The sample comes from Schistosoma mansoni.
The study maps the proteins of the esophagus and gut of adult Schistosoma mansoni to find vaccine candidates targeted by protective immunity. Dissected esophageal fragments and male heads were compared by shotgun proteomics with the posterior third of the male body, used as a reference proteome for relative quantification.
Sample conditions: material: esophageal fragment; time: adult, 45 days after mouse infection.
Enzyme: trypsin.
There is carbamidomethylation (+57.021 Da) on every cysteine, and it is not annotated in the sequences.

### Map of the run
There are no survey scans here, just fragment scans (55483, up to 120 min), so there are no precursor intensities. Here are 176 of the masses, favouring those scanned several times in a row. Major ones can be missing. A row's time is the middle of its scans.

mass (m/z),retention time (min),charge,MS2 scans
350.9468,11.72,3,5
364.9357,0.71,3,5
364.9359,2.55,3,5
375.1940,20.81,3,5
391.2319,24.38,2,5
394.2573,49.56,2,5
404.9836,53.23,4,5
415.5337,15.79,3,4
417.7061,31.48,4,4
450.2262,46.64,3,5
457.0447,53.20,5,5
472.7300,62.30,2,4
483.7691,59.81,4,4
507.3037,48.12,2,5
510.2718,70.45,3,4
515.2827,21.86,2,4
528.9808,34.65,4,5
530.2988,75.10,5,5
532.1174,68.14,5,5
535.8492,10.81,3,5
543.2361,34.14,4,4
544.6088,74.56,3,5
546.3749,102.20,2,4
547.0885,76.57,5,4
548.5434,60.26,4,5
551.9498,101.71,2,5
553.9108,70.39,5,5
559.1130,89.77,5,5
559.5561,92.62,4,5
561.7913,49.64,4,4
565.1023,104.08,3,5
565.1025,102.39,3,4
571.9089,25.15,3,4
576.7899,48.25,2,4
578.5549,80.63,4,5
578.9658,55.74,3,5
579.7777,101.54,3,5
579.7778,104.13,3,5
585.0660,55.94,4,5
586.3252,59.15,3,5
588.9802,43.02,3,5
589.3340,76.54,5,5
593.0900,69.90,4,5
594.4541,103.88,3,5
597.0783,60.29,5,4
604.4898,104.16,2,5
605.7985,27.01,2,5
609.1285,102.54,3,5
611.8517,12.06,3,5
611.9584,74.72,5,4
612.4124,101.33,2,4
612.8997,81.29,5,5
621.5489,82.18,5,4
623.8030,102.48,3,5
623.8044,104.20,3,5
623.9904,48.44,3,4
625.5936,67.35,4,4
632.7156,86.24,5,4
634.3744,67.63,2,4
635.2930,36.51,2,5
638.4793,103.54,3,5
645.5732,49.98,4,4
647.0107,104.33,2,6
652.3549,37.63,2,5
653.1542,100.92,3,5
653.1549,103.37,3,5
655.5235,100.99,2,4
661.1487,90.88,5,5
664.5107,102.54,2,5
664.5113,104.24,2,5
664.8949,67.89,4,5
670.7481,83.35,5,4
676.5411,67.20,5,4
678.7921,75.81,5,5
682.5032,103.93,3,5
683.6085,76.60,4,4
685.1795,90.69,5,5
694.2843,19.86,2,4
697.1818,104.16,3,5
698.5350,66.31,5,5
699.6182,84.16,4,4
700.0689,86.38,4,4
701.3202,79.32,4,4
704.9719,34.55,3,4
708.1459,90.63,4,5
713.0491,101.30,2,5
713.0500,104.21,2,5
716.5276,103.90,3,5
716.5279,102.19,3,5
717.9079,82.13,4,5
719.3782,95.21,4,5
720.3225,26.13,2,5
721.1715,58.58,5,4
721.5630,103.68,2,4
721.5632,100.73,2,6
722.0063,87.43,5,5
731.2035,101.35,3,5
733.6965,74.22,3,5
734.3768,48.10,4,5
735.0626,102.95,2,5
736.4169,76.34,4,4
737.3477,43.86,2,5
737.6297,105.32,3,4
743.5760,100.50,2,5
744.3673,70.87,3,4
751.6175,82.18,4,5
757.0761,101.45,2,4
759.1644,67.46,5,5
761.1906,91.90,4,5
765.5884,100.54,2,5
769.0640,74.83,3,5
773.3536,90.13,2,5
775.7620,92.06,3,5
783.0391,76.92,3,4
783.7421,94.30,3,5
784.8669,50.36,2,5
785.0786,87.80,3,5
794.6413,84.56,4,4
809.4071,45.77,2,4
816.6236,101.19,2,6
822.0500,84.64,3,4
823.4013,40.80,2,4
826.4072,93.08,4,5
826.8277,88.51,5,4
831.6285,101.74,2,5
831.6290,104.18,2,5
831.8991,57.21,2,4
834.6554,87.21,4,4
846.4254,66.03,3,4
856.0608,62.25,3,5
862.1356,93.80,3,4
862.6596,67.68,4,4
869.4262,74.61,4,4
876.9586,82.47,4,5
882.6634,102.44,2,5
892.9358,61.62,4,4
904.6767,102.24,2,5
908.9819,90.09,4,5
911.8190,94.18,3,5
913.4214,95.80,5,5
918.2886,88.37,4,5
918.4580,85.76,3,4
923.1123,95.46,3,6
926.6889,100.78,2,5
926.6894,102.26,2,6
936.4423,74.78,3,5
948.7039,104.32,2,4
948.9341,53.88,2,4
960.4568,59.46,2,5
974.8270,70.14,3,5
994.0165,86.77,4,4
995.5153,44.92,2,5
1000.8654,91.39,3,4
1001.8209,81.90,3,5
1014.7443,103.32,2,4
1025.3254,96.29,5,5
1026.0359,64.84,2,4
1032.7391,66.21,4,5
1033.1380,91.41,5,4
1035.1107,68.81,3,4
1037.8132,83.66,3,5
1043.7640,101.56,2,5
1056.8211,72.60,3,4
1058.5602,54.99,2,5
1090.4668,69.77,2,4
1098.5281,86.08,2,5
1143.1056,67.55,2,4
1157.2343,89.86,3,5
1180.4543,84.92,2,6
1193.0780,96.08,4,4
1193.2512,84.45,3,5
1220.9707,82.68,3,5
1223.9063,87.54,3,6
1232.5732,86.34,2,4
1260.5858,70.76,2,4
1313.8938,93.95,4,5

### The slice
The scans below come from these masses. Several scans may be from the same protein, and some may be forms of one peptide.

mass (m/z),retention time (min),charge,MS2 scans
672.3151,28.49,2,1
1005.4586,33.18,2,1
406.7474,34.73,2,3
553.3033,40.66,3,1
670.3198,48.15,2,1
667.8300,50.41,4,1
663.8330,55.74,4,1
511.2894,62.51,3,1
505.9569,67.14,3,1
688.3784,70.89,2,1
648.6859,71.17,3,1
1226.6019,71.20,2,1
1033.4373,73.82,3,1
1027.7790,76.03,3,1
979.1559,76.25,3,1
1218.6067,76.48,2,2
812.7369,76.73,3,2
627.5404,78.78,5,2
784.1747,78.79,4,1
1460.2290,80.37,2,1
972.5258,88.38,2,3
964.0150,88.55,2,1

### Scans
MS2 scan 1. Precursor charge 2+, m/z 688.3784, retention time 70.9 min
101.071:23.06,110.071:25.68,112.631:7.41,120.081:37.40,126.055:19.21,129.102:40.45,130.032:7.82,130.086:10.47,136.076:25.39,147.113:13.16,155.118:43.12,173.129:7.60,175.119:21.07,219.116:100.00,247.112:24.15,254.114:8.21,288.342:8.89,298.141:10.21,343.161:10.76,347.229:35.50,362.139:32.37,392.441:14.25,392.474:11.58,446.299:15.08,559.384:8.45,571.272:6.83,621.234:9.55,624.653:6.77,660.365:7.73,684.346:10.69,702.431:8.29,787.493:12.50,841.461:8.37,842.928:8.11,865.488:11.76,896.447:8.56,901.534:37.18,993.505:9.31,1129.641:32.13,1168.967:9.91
Ions assigned: {"y1-H2O+": 129.102, "y1-NH3+": 130.086, "y1+": 147.113, "a2+": 219.116, "b2+": 247.112, "b3-CH4SO+": 298.141, "internal DIN": 343.161, "y3+": 347.229, "b3+": 362.139, "y4+": 446.299, "y5+": 559.384, "y7+": 787.493, "y8+": 901.534, "y10+": 1129.641}
Sequences that fit:
1. M(ox)VDINDLLVSLK - 99%
Source protein: Mitochondrial proton/calcium exchanger protein (A0A5K4F3M2)

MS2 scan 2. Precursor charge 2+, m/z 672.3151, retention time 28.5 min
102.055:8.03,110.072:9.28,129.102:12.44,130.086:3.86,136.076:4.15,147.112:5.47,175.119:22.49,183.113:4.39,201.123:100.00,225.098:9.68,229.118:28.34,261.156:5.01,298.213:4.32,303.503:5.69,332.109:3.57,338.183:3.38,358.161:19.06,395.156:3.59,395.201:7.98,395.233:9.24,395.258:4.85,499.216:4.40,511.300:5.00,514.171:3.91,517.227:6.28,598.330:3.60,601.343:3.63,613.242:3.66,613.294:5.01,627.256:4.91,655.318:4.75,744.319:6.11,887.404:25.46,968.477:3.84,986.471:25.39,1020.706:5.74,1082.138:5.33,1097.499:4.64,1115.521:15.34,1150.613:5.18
Ions assigned: {"immonium E": 102.055, "immonium H": 110.072, "y1-H2O+": 129.102, "y1-NH3+": 130.086, "y1+": 147.112, "a2+": 201.123, "internal SH": 225.098, "b2+": 229.118, "y2+": 261.156, "internal SHI": 338.183, "b3+": 358.161, "y4+": 511.300, "internal CESH": 514.171, "y5+": 598.330, "y7+": 887.404, "y8+": 986.471, "y9-H2O+": 1097.499, "y9+": 1115.521}
Sequences that fit:
1. DIEVCESHINK - 99%
Source protein: Mitochondrial proton/calcium exchanger protein (A0A5K4F3M2)

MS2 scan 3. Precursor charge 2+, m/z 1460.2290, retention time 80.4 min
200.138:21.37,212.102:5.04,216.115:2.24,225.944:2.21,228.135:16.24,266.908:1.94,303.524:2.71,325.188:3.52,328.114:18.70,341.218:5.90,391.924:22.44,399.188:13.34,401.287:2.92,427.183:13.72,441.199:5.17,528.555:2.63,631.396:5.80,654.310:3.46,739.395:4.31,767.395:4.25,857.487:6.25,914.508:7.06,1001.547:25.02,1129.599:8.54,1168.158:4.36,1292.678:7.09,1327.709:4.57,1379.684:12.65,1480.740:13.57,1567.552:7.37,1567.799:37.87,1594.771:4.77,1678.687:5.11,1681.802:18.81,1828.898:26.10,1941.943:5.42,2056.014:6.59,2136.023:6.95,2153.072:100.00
Ions assigned: {"a2+": 200.138, "internal PN": 212.102, "b2+": 228.135, "internal PNL": 325.188, "internal PDD": 328.114, "b3+": 341.218, "y3+": 401.287, "internal PDDV": 427.183, "internal LPDD": 441.199, "y5+": 631.396, "a7+": 739.395, "b7+": 767.395, "y7+": 857.487, "y8+": 914.508, "y9+": 1001.547, "y10+": 1129.599, "y11+": 1292.678, "y12+": 1379.684, "y13+": 1480.740, "y14+": 1594.771, "y15+": 1681.802, "y16+": 1828.898, "y17+": 1941.943, "y18+": 2056.014, "y19-NH3+": 2136.023, "y19+": 2153.072}
Sequences that fit:
1. NILPDDVPNLFSNTSYQSGPEMVILR - 99%
Source protein: dihydropyrimidinase (A0A3Q0KI64)

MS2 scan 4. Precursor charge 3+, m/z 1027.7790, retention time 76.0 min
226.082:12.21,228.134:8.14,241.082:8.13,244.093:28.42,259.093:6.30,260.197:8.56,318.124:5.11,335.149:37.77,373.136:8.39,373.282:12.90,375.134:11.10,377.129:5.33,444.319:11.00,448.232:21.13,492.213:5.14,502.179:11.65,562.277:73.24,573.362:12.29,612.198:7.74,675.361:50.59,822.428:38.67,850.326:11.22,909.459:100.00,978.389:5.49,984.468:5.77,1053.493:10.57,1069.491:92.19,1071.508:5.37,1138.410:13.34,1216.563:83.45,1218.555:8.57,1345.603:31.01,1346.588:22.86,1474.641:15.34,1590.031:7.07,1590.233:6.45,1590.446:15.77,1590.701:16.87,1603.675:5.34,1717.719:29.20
Ions assigned: {"internal IN": 228.134, "internal EE-H2O": 241.082, "b3-H2O+": 244.093, "internal EE": 259.093, "y2-NH3+": 318.124, "y2+": 335.149, "internal NEE": 373.136, "b4-H2O+": 375.134, "y3+": 448.232, "b5+": 492.213, "internal NEEE": 502.179, "y4+": 562.277, "y5+": 675.361, "y6+": 822.428, "b8+": 850.326, "y7+": 909.459, "b9+": 978.389, "y8+": 1069.491, "b10+": 1138.410, "y9+": 1216.563, "y10+": 1345.603, "y11+": 1474.641, "y12+": 1603.675, "y13+": 1717.719}
Sequences that fit:
1. SSSMVDNEQCIINEEEFCSFLNICR - 90%
Source protein: dihydropyrimidinase (A0A3Q0KI64)

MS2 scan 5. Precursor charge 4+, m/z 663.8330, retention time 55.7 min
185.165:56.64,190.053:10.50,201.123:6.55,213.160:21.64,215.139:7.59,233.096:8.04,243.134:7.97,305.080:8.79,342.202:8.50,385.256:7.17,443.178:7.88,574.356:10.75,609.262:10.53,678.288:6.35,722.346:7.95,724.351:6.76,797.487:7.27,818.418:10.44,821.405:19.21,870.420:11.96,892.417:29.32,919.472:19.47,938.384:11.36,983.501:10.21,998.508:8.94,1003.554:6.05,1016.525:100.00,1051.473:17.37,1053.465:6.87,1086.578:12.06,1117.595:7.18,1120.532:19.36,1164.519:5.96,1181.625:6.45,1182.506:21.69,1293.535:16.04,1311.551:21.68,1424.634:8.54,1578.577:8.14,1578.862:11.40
Ions assigned: {"a2+": 185.165, "b2+": 213.160, "internal LE-CO": 215.139, "internal LE": 243.134, "b3+": 342.202, "internal PTED": 443.178, "y5+": 574.356, "y7+": 818.418, "y8+": 919.472, "y9-H2O+": 998.508, "y9+": 1016.525}
Sequences that fit:
1. VLEMIDNEHLAEEIPTEDLKADK - 90%
Source protein: Mitochondrial proton/calcium exchanger protein (A0A5K4F3M2)

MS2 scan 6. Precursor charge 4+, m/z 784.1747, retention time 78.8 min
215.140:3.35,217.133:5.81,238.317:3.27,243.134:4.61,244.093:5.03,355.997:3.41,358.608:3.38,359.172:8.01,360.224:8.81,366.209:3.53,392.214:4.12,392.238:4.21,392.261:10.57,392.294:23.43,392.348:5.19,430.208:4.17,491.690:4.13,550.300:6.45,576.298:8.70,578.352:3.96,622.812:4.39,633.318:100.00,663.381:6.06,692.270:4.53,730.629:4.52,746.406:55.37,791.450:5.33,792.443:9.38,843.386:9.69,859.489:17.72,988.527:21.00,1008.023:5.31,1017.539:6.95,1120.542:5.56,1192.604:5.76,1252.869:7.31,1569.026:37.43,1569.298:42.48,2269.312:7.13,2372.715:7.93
Ions assigned: {"internal IE-CO": 215.140, "internal IE": 243.134, "internal EN": 244.093, "y3+": 360.224, "y5+": 576.298, "y6+": 633.318, "y7+": 746.406, "b7+": 843.386, "y8+": 859.489, "y9+": 988.527, "b18-H2O++": 1008.023}
Sequences that fit:
1. VLDEDRDGKIELNHVLSVIELLGSENVK - 90%
Source protein: Mitochondrial proton/calcium exchanger protein (A0A5K4F3M2)

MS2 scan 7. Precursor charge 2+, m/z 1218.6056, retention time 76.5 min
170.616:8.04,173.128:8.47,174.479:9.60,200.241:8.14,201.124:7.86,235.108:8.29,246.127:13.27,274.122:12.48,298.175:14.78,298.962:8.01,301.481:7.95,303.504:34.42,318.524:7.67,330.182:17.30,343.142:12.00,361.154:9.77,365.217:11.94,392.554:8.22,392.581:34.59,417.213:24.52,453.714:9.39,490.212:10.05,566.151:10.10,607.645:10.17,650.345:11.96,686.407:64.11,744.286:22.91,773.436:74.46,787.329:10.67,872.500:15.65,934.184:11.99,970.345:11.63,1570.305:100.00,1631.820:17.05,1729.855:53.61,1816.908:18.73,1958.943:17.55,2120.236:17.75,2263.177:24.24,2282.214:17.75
Ions assigned: {"b2+": 235.108, "internal ISP": 298.175, "b3-H2O+": 330.182, "internal SIC-H2O": 343.142, "internal SIC": 361.154, "b4-H2O+": 490.212, "y6+": 686.407, "y7+": 773.436, "y8+": 872.500, "y15+": 1631.820}
Sequences that fit:
1. FSICISPGVMDEDIVSPSLLEK - 60%
Source protein: Large ribosomal subunit protein eL22 (G4LV42), if the peptide is right

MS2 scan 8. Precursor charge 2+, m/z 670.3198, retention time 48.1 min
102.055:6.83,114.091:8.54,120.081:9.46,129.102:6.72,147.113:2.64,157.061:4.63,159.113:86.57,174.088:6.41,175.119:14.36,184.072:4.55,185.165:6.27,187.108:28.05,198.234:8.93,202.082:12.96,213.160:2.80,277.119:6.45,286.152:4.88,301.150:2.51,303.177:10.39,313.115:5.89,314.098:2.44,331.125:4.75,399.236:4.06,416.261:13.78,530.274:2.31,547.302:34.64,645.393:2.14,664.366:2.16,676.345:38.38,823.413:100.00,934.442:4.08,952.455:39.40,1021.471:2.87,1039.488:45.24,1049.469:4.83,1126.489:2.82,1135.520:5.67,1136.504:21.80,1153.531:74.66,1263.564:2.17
Ions assigned: {"immonium E": 102.055, "immonium F": 120.081, "a2+": 159.113, "internal NS-CO": 174.088, "y1+": 175.119, "internal NS-H2O": 184.072, "b2+": 187.108, "internal NS": 202.082, "internal EF": 277.119, "y2-NH3+": 286.152, "b3+": 301.150, "y2+": 303.177, "internal NSE-H2O": 313.115, "internal NSE": 331.125, "y3-NH3+": 399.236, "y3+": 416.261, "y4-NH3+": 530.274, "y4+": 547.302, "y5+": 676.345, "y6+": 823.413, "y7-H2O+": 934.442, "y7+": 952.455, "y8-H2O+": 1021.471, "y8+": 1039.488, "y9-H2O+": 1135.520, "y9-NH3+": 1136.504, "y9+": 1153.531}
Sequences that fit:
1. SVNSEFEMLQR - 99%
Source protein: dihydropyrimidinase (A0A3Q0KI64)

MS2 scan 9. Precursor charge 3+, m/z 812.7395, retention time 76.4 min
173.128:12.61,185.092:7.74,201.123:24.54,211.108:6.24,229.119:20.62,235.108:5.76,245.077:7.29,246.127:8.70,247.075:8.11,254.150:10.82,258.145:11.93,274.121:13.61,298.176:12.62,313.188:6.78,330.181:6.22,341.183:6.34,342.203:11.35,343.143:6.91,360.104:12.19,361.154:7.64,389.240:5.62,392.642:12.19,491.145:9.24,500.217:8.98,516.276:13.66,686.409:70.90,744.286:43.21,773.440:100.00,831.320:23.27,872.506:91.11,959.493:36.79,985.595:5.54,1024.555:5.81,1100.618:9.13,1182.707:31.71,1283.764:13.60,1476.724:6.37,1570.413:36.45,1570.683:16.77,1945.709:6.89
Ions assigned: {"internal SI-CO": 173.128, "internal SP": 185.092, "internal SI": 201.123, "internal DI": 229.119, "b2+": 235.108, "internal DE": 245.077, "internal IC-CO": 246.127, "internal MD": 247.075, "internal PGV": 254.150, "y2-H2O+": 258.145, "internal IC": 274.121, "internal ISP": 298.176, "b3-H2O+": 330.181, "internal SPGV": 341.183, "internal SIC-H2O": 343.143, "internal DED": 360.104, "internal SIC": 361.154, "y3+": 389.240, "internal MDED": 491.145, "internal PGVMD": 500.217, "y6+": 686.409, "y7+": 773.440, "y8+": 872.506, "y9+": 985.595, "y10+": 1100.618}
Sequences that fit:
1. FSICISPGVMDEDIVSPSLLEK - 90%
Source protein: Large ribosomal subunit protein eL22 (G4LV42)

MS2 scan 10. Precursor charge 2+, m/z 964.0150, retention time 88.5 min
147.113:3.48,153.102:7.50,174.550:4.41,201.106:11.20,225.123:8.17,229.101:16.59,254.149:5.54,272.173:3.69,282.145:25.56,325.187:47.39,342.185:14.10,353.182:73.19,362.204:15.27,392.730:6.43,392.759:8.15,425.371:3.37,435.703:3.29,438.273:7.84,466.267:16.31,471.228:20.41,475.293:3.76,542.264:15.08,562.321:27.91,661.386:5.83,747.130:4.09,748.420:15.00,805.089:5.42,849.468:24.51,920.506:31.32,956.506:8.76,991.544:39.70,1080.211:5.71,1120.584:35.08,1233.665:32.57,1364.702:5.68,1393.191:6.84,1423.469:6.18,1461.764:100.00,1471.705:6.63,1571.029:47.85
Ions assigned: {"y1+": 147.113, "internal PM-CO": 201.106, "b2+": 225.123, "internal PM": 229.101, "a3+": 254.149, "b3+": 282.145, "a4+": 325.187, "internal LPM": 342.185, "b4+": 353.182, "y3+": 362.204, "a5+": 438.273, "b5+": 466.267, "internal PMLE": 471.228, "internal PMLEA": 542.264, "y5+": 562.321, "y6+": 661.386, "y7+": 748.420, "y8+": 849.468, "y9+": 920.506, "y10+": 991.544, "y11+": 1120.584, "y12+": 1233.665, "y13+": 1364.702, "y14+": 1461.764}
Sequences that fit:
1. (pyro)-QLGALPMLEAATSVSLSQK - 99%
Source protein: dihydropyrimidinase (A0A3Q0KI64)

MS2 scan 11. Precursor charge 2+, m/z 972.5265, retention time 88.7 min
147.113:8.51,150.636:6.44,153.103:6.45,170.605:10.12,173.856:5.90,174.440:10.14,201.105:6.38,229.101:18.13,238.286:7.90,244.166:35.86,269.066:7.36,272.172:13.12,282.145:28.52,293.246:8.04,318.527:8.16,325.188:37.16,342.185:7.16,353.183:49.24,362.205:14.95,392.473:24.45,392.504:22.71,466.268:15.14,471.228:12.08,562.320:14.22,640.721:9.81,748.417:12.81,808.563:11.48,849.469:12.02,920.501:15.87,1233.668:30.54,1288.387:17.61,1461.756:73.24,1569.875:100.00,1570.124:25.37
Compared with scan 10, the neutral mass is about 17.02 Da heavier. Recurring here: that scan's y1+, y3+, y5+, y7+, y8+, y9+, y12+ and y14+.
Ions assigned: {"y1+": 147.113, "internal PM-CO": 201.105, "internal PM": 229.101, "b3-NH3+": 282.145, "internal LPM": 342.185, "b4-NH3+": 353.183, "y3+": 362.205, "b5-NH3+": 466.268, "internal PMLE": 471.228, "y5+": 562.320, "y7+": 748.417, "y8+": 849.469, "y9+": 920.501, "y12+": 1233.668, "y14+": 1461.756}
Sequences that fit:
1. QLGALPMLEAATSVSLSQK - 90%
Source protein: dihydropyrimidinase (A0A3Q0KI64)

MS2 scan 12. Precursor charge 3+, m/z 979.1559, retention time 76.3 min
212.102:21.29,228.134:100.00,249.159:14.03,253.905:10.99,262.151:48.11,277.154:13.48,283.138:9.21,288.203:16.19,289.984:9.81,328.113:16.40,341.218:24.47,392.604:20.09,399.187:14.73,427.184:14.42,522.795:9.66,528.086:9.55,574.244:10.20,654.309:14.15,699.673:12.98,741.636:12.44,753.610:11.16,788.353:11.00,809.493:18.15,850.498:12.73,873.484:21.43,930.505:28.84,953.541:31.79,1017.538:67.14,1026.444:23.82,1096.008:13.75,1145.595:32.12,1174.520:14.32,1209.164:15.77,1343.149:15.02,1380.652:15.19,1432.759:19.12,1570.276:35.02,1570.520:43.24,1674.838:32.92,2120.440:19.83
Compared with scan 3, the neutral mass is about 16.00 Da heavier. Recurring here: that scan's b2+ and b3+. Moved by the same mass: that scan's y7+ to 873.484, y8+ to 930.505, y9+ to 1017.538, y10+ to 1145.595.
Ions assigned: {"b2+": 228.134, "y2+": 288.203, "internal PDD": 328.113, "b3+": 341.218, "internal PDDV": 427.184, "y7+": 873.484, "y8+": 930.505, "y9-CH4SO+": 953.541, "y9+": 1017.538, "y10+": 1145.595}
Sequences that fit:
1. NILPDDVPNLFSNTSYQSGPEM(ox)VILR - 90%
Source protein: dihydropyrimidinase (A0A3Q0KI64)

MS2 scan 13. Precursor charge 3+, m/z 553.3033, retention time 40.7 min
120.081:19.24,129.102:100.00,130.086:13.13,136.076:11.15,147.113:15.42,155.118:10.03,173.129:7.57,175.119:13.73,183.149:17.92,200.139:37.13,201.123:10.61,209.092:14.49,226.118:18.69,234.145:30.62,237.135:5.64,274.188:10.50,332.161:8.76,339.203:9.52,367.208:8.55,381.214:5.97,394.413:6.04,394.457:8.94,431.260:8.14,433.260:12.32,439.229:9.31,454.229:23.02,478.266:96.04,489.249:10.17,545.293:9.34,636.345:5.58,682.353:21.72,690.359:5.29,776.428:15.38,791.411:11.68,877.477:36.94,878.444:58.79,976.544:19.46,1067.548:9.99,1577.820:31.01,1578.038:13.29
Ions assigned: {"immonium F": 120.081, "y1-H2O+": 129.102, "y1-NH3+": 130.086, "y1+": 147.113, "b2-H2O+": 226.118, "y2+": 234.145, "internal PFS": 332.161, "y3+": 381.214, "internal STIH": 439.229, "y4+": 478.266, "b5+": 545.293, "b6+": 682.353, "y7+": 776.428, "y8+": 877.477, "y9+": 976.544, "b10+": 1067.548}
Sequences that fit:
1. DKSTIHVTANIPFSK - 99%
Source protein: Large ribosomal subunit protein eL22 (G4LV42)

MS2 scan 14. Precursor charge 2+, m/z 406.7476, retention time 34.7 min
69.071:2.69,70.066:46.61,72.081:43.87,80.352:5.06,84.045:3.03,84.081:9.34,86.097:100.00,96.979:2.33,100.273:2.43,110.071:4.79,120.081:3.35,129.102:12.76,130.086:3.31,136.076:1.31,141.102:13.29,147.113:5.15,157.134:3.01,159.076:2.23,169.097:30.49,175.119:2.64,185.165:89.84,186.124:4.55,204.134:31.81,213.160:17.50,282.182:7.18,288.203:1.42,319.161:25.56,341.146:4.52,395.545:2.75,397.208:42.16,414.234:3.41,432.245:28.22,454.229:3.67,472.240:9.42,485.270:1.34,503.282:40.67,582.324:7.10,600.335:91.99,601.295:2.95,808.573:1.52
Ions assigned: no ion series assigned
Sequences that fit: unknown

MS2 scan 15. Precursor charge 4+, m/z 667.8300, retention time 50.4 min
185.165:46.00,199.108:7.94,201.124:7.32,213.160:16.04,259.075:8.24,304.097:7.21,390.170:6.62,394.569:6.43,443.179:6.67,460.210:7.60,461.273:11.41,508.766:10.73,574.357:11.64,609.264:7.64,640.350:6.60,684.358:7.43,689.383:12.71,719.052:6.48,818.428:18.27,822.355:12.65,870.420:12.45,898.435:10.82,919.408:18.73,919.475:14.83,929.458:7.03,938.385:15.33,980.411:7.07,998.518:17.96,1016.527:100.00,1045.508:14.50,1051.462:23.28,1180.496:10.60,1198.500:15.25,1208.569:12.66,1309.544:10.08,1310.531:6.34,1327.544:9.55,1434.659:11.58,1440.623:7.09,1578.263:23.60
Relative to scan 5, the neutral mass is about 15.99 Da heavier. Shared peaks include scan 5's b2+, y5+, y7+, y8+ and y9+.
Ions assigned: {"a2+": 185.165, "internal PT": 199.108, "b2+": 213.160, "internal LEM(ox)": 390.170, "internal PTED": 443.179, "y4+": 461.273, "y9++": 508.766, "y5+": 574.357, "internal PTEDLK": 684.358, "y6+": 689.383, "y7+": 818.428, "y8+": 919.475, "y9-H2O+": 998.518, "y9+": 1016.527}
Sequences that fit:
1. VLEM(ox)IDNEHLAEEIPTEDLKADK - 90%
Source protein: Mitochondrial proton/calcium exchanger protein (A0A5K4F3M2)

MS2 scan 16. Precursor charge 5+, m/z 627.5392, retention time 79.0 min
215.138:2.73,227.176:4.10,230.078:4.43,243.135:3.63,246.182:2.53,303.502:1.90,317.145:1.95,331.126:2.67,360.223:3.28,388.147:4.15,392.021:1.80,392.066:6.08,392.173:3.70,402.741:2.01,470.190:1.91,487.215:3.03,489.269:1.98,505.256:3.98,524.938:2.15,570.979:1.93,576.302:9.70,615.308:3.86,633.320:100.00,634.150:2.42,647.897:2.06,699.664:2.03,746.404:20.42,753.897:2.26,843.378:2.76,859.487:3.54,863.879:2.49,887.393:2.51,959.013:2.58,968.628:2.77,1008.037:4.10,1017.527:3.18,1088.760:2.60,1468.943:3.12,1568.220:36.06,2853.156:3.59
The same neutral mass as scan 6, at another charge and at about the same time. The peaks in common include that scan's b7+, y3+, y5+, y6+, y7+ and y8+.
Ions assigned: {"internal IE-CO": 215.138, "internal LL": 227.176, "internal IE": 243.135, "y2+": 246.182, "internal SEN": 331.126, "y3+": 360.223, "internal GSEN": 388.147, "y4+": 489.269, "y5+": 576.302, "y6-H2O+": 615.308, "y6+": 633.320, "y7+": 746.404, "b7+": 843.378, "y8+": 859.487, "b18-H2O++": 1008.037}
Sequences that fit:
1. VLDEDRDGKIELNHVLSVIELLGSENVK - 90%
Source protein: Mitochondrial proton/calcium exchanger protein (A0A5K4F3M2)

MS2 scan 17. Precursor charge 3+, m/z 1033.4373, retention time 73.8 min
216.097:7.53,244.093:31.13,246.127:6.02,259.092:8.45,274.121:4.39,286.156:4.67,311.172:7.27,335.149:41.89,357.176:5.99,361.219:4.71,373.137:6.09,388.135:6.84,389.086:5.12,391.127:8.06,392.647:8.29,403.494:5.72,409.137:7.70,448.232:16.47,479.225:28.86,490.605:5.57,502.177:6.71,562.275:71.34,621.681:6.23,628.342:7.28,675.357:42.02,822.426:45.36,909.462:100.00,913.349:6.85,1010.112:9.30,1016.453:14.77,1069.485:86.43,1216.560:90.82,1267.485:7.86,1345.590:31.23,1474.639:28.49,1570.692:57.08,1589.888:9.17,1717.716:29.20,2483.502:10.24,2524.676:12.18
Ions assigned: {"b3-H2O+": 244.093, "internal CI-CO": 246.127, "internal EE": 259.092, "internal CI": 274.121, "y2+": 335.149, "internal INE": 357.176, "internal NEE": 373.137, "internal EEE": 388.135, "b4-H2O+": 391.127, "b4+": 409.137, "y3+": 448.232, "internal NEEE": 502.177, "y4+": 562.275, "y5+": 675.357, "y6+": 822.426, "y7+": 909.462, "y8+": 1069.485, "y9+": 1216.560, "b11+": 1267.485, "y10+": 1345.590, "y11+": 1474.639, "y13+": 1717.716}
Sequences that fit:
1. SSSM(ox)VDNEQCIINEEEFCSFLNICR selected as M+1 - 95%
Source protein: dihydropyrimidinase (A0A3Q0KI64)

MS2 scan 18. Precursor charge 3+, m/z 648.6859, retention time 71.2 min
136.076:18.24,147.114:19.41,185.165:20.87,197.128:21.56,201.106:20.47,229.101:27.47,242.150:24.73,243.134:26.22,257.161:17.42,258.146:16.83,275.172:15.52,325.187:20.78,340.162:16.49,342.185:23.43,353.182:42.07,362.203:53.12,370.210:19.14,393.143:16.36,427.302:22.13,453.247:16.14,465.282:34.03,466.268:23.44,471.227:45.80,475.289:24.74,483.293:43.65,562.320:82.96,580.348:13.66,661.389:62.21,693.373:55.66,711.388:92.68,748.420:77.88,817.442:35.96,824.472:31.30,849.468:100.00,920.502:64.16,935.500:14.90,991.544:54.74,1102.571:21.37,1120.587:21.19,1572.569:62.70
Same neutral mass as scan 11, in a different charge state, but 18 min earlier. Recurring here: scan 11's y1+, y3+, y5+, y7+, y8+ and y9+.
Ions assigned: {"y1+": 147.114, "internal PM-CO": 201.106, "internal PM": 229.101, "b2+": 242.150, "internal LE": 243.134, "y2-H2O+": 257.161, "y2-NH3+": 258.146, "y2+": 275.172, "internal LPM": 342.185, "b4-NH3+": 353.182, "y3+": 362.203, "b4+": 370.210, "b5-H2O+": 465.282, "b5-NH3+": 466.268, "internal PMLE": 471.227, "y4+": 475.289, "b5+": 483.293, "y5+": 562.320, "b6+": 580.348, "y6+": 661.389, "b7-H2O+": 693.373, "b7+": 711.388, "y7+": 748.420, "b8+": 824.472, "y8+": 849.468, "y9+": 920.502, "b9-H2O+": 935.500, "y10+": 991.544, "y11-H2O+": 1102.571, "y11+": 1120.587}
Sequences that fit:
1. QLGALPMLEAATSVSLSQK - 99%
Source protein: dihydropyrimidinase (A0A3Q0KI64)

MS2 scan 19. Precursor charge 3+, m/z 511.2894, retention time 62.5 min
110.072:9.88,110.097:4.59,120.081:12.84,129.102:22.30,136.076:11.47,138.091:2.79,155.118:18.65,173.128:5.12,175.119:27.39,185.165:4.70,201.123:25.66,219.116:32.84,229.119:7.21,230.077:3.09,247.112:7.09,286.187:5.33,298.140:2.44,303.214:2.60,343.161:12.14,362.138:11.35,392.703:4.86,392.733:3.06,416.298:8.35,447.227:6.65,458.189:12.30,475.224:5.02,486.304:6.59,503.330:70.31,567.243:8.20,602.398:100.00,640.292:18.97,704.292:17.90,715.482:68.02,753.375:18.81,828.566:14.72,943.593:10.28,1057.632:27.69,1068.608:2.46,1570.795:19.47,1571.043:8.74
Relative to scan 1, the neutral mass is about 156.10 Da heavier. Recurring here: scan 1's b2+ and b3+. Shifted by that mass: scan 1's y1+ to 303.214 (y2+ here), y3+ to 503.330 (y4+ here), y4+ to 602.398 (y5+ here), y5+ to 715.482 (y6+ here), y7+ to 943.593 (y8+ here).
Ions assigned: {"internal SL-CO": 173.128, "y1+": 175.119, "internal SL": 201.123, "a2+": 219.116, "internal DI": 229.119, "internal ND": 230.077, "b2+": 247.112, "y2-NH3+": 286.187, "b3-CH4SO+": 298.140, "y2+": 303.214, "internal DIN": 343.161, "b3+": 362.138, "y3+": 416.298, "a4+": 447.227, "internal DIND": 458.189, "b4+": 475.224, "y4-NH3+": 486.304, "y4+": 503.330, "y5+": 602.398, "b6-CH4SO+": 640.292, "b6+": 704.292, "y6+": 715.482, "b7-CH4SO+": 753.375, "y7+": 828.566, "y8+": 943.593, "y9+": 1057.632}
Sequences that fit:
1. M(ox)VDINDLLVSLKR - 99%
Source protein: Mitochondrial proton/calcium exchanger protein (A0A5K4F3M2)

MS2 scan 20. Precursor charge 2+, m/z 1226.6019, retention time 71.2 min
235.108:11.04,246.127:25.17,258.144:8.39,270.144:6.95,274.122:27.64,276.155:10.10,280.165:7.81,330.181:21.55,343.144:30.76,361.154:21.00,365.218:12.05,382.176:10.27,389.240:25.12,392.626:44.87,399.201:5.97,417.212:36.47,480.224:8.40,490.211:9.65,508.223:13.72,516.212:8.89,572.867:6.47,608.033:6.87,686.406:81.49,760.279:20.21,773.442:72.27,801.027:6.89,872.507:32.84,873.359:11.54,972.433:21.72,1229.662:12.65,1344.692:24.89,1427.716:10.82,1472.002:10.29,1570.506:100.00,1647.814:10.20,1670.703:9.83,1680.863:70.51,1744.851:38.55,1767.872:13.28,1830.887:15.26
Relative to scan 9, the neutral mass is about 15.99 Da heavier. The peaks in common include scan 9's b2+, y3+, y6+, y7+ and y8+.
Ions assigned: {"b2+": 235.108, "internal IC-CO": 246.127, "y2-H2O+": 258.144, "internal IC": 274.122, "y2+": 276.155, "b3-H2O+": 330.181, "internal SIC-H2O": 343.144, "internal SIC": 361.154, "y3+": 389.240, "a4+": 480.224, "b4-H2O+": 490.211, "b4+": 508.223, "internal PGVM(ox)D": 516.212, "y6+": 686.406, "y7+": 773.442, "y8+": 872.507, "y11+": 1229.662, "y12+": 1344.692, "y15+": 1647.814, "y16-CH4SO+": 1680.863, "y16+": 1744.851}
Sequences that fit:
1. FSICISPGVM(ox)DEDIVSPSLLEK - 99%
Source protein: Large ribosomal subunit protein eL22 (G4LV42)

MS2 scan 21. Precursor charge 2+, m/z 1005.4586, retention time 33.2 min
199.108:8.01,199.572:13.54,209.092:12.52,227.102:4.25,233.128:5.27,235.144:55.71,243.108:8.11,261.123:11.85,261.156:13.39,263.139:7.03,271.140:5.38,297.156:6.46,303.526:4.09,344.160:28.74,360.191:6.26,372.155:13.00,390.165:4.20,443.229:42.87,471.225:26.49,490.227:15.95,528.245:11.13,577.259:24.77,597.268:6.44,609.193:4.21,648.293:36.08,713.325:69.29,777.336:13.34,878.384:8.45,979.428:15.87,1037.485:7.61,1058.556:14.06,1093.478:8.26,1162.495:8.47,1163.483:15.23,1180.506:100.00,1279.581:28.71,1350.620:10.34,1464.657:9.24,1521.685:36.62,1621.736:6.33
Ions assigned: {"a2+": 199.108, "b2-H2O+": 209.092, "b2+": 227.102, "internal PY-CO": 233.128, "internal YV-CO": 235.144, "internal GNA": 243.108, "internal PY": 261.123, "y2+": 261.156, "internal YV": 263.139, "internal VGN": 271.140, "internal PYV": 360.191, "b3-H2O+": 372.155, "b3+": 390.165, "b4-H2O+": 471.225, "y4+": 490.227, "b5-H2O+": 528.245, "y5+": 577.259, "y6+": 648.293, "b7-H2O+": 713.325, "y7+": 777.336, "y8+": 878.384, "y9+": 979.428, "y10+": 1093.478, "y11-H2O+": 1162.495, "y11-NH3+": 1163.483, "y11+": 1180.506, "y12+": 1279.581, "y13+": 1350.620, "y14+": 1464.657, "y15+": 1521.685}
Sequences that fit:
1. EPYVGNAVSNTTEASNDNK - 99%
Source protein: dihydropyrimidinase (A0A3Q0KI64)

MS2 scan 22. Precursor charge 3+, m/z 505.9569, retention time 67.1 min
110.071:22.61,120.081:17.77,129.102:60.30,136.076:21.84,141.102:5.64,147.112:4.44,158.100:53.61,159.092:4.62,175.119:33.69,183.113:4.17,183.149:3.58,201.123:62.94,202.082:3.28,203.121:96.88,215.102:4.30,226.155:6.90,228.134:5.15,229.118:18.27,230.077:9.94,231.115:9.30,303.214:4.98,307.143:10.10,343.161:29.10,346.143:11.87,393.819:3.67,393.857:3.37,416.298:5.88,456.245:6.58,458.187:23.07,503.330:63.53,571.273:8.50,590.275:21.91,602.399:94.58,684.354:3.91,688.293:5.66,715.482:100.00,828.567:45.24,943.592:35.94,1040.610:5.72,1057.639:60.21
Against scan 19, this peptide measures about 16.00 Da lighter. The peaks in common include that scan's y2+, y3+, y4+, y5+, y6+, y7+, y8+ and y9+. Shifted by that mass: scan 19's b2+ to 231.115, b3+ to 346.143, b6+ to 688.293.
Ions assigned: {"y1+": 175.119, "internal SL-H2O": 183.113, "internal SL": 201.123, "internal ND-CO": 202.082, "a2+": 203.121, "internal VD": 215.102, "internal IN": 228.134, "internal DI": 229.118, "internal ND": 230.077, "b2+": 231.115, "y2+": 303.214, "internal DIN": 343.161, "b3+": 346.143, "y3+": 416.298, "internal INDL": 456.245, "internal DIND": 458.187, "y4+": 503.330, "y5+": 602.399, "b6+": 688.293, "y6+": 715.482, "y7+": 828.567, "y8+": 943.592, "y9-NH3+": 1040.610, "y9+": 1057.639}
Sequences that fit:
1. MVDINDLLVSLKR - 99%
Source protein: Mitochondrial proton/calcium exchanger protein (A0A5K4F3M2)

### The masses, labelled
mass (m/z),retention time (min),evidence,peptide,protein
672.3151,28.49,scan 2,DIEVCESHINK,Mitochondrial proton/calcium exchanger protein (A0A5K4F3M2)
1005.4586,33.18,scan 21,EPYVGNAVSNTTEASNDNK,dihydropyrimidinase (A0A3Q0KI64)
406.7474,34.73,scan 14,unassigned,-
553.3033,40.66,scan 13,DKSTIHVTANIPFSK,Large ribosomal subunit protein eL22 (G4LV42)
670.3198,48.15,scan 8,SVNSEFEMLQR,dihydropyrimidinase (A0A3Q0KI64)
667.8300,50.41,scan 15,VLEM(ox)IDNEHLAEEIPTEDLKADK,Mitochondrial proton/calcium exchanger protein (A0A5K4F3M2)
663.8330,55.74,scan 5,VLEMIDNEHLAEEIPTEDLKADK,Mitochondrial proton/calcium exchanger protein (A0A5K4F3M2)
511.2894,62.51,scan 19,M(ox)VDINDLLVSLKR,Mitochondrial proton/calcium exchanger protein (A0A5K4F3M2)
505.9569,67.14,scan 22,MVDINDLLVSLKR,Mitochondrial proton/calcium exchanger protein (A0A5K4F3M2)
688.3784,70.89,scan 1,M(ox)VDINDLLVSLK,Mitochondrial proton/calcium exchanger protein (A0A5K4F3M2)
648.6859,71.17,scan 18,QLGALPMLEAATSVSLSQK,dihydropyrimidinase (A0A3Q0KI64)
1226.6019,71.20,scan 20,FSICISPGVM(ox)DEDIVSPSLLEK,Large ribosomal subunit protein eL22 (G4LV42)
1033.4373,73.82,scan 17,SSSM(ox)VDNEQCIINEEEFCSFLNICR selected as M+1,dihydropyrimidinase (A0A3Q0KI64)
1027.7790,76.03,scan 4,SSSMVDNEQCIINEEEFCSFLNICR,dihydropyrimidinase (A0A3Q0KI64)
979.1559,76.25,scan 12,NILPDDVPNLFSNTSYQSGPEM(ox)VILR,dihydropyrimidinase (A0A3Q0KI64)
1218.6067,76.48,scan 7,FSICISPGVMDEDIVSPSLLEK (uncertain),"Large ribosomal subunit protein eL22 (G4LV42), if the peptide is right"
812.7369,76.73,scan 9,FSICISPGVMDEDIVSPSLLEK,Large ribosomal subunit protein eL22 (G4LV42)
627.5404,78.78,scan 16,VLDEDRDGKIELNHVLSVIELLGSENVK,Mitochondrial proton/calcium exchanger protein (A0A5K4F3M2)
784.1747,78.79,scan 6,VLDEDRDGKIELNHVLSVIELLGSENVK,Mitochondrial proton/calcium exchanger protein (A0A5K4F3M2)
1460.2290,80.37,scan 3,NILPDDVPNLFSNTSYQSGPEMVILR,dihydropyrimidinase (A0A3Q0KI64)
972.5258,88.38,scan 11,QLGALPMLEAATSVSLSQK,dihydropyrimidinase (A0A3Q0KI64)
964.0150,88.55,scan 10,(pyro)-QLGALPMLEAATSVSLSQK,dihydropyrimidinase (A0A3Q0KI64)

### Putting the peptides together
- Scans 1, 2, 5, 6, 15, 16, 19 and 22: 5 peptides of Mitochondrial proton/calcium exchanger protein (A0A5K4F3M2). These scans cover residues 658-668, 689-701, 717-744 and 753-775 of its 790 residues.
- Scans 3, 4, 8, 10, 11, 12, 17, 18 and 21: 5 peptides of dihydropyrimidinase (A0A3Q0KI64). These scans cover residues 166-209, 441-466 and 506-535 of its 581 residues.
- Scans 9, 13 and 20: 2 peptides of Large ribosomal subunit protein eL22 (G4LV42). These scans cover residues 24-45 and 69-83 of its 131 residues. Scan 7 may belong here too.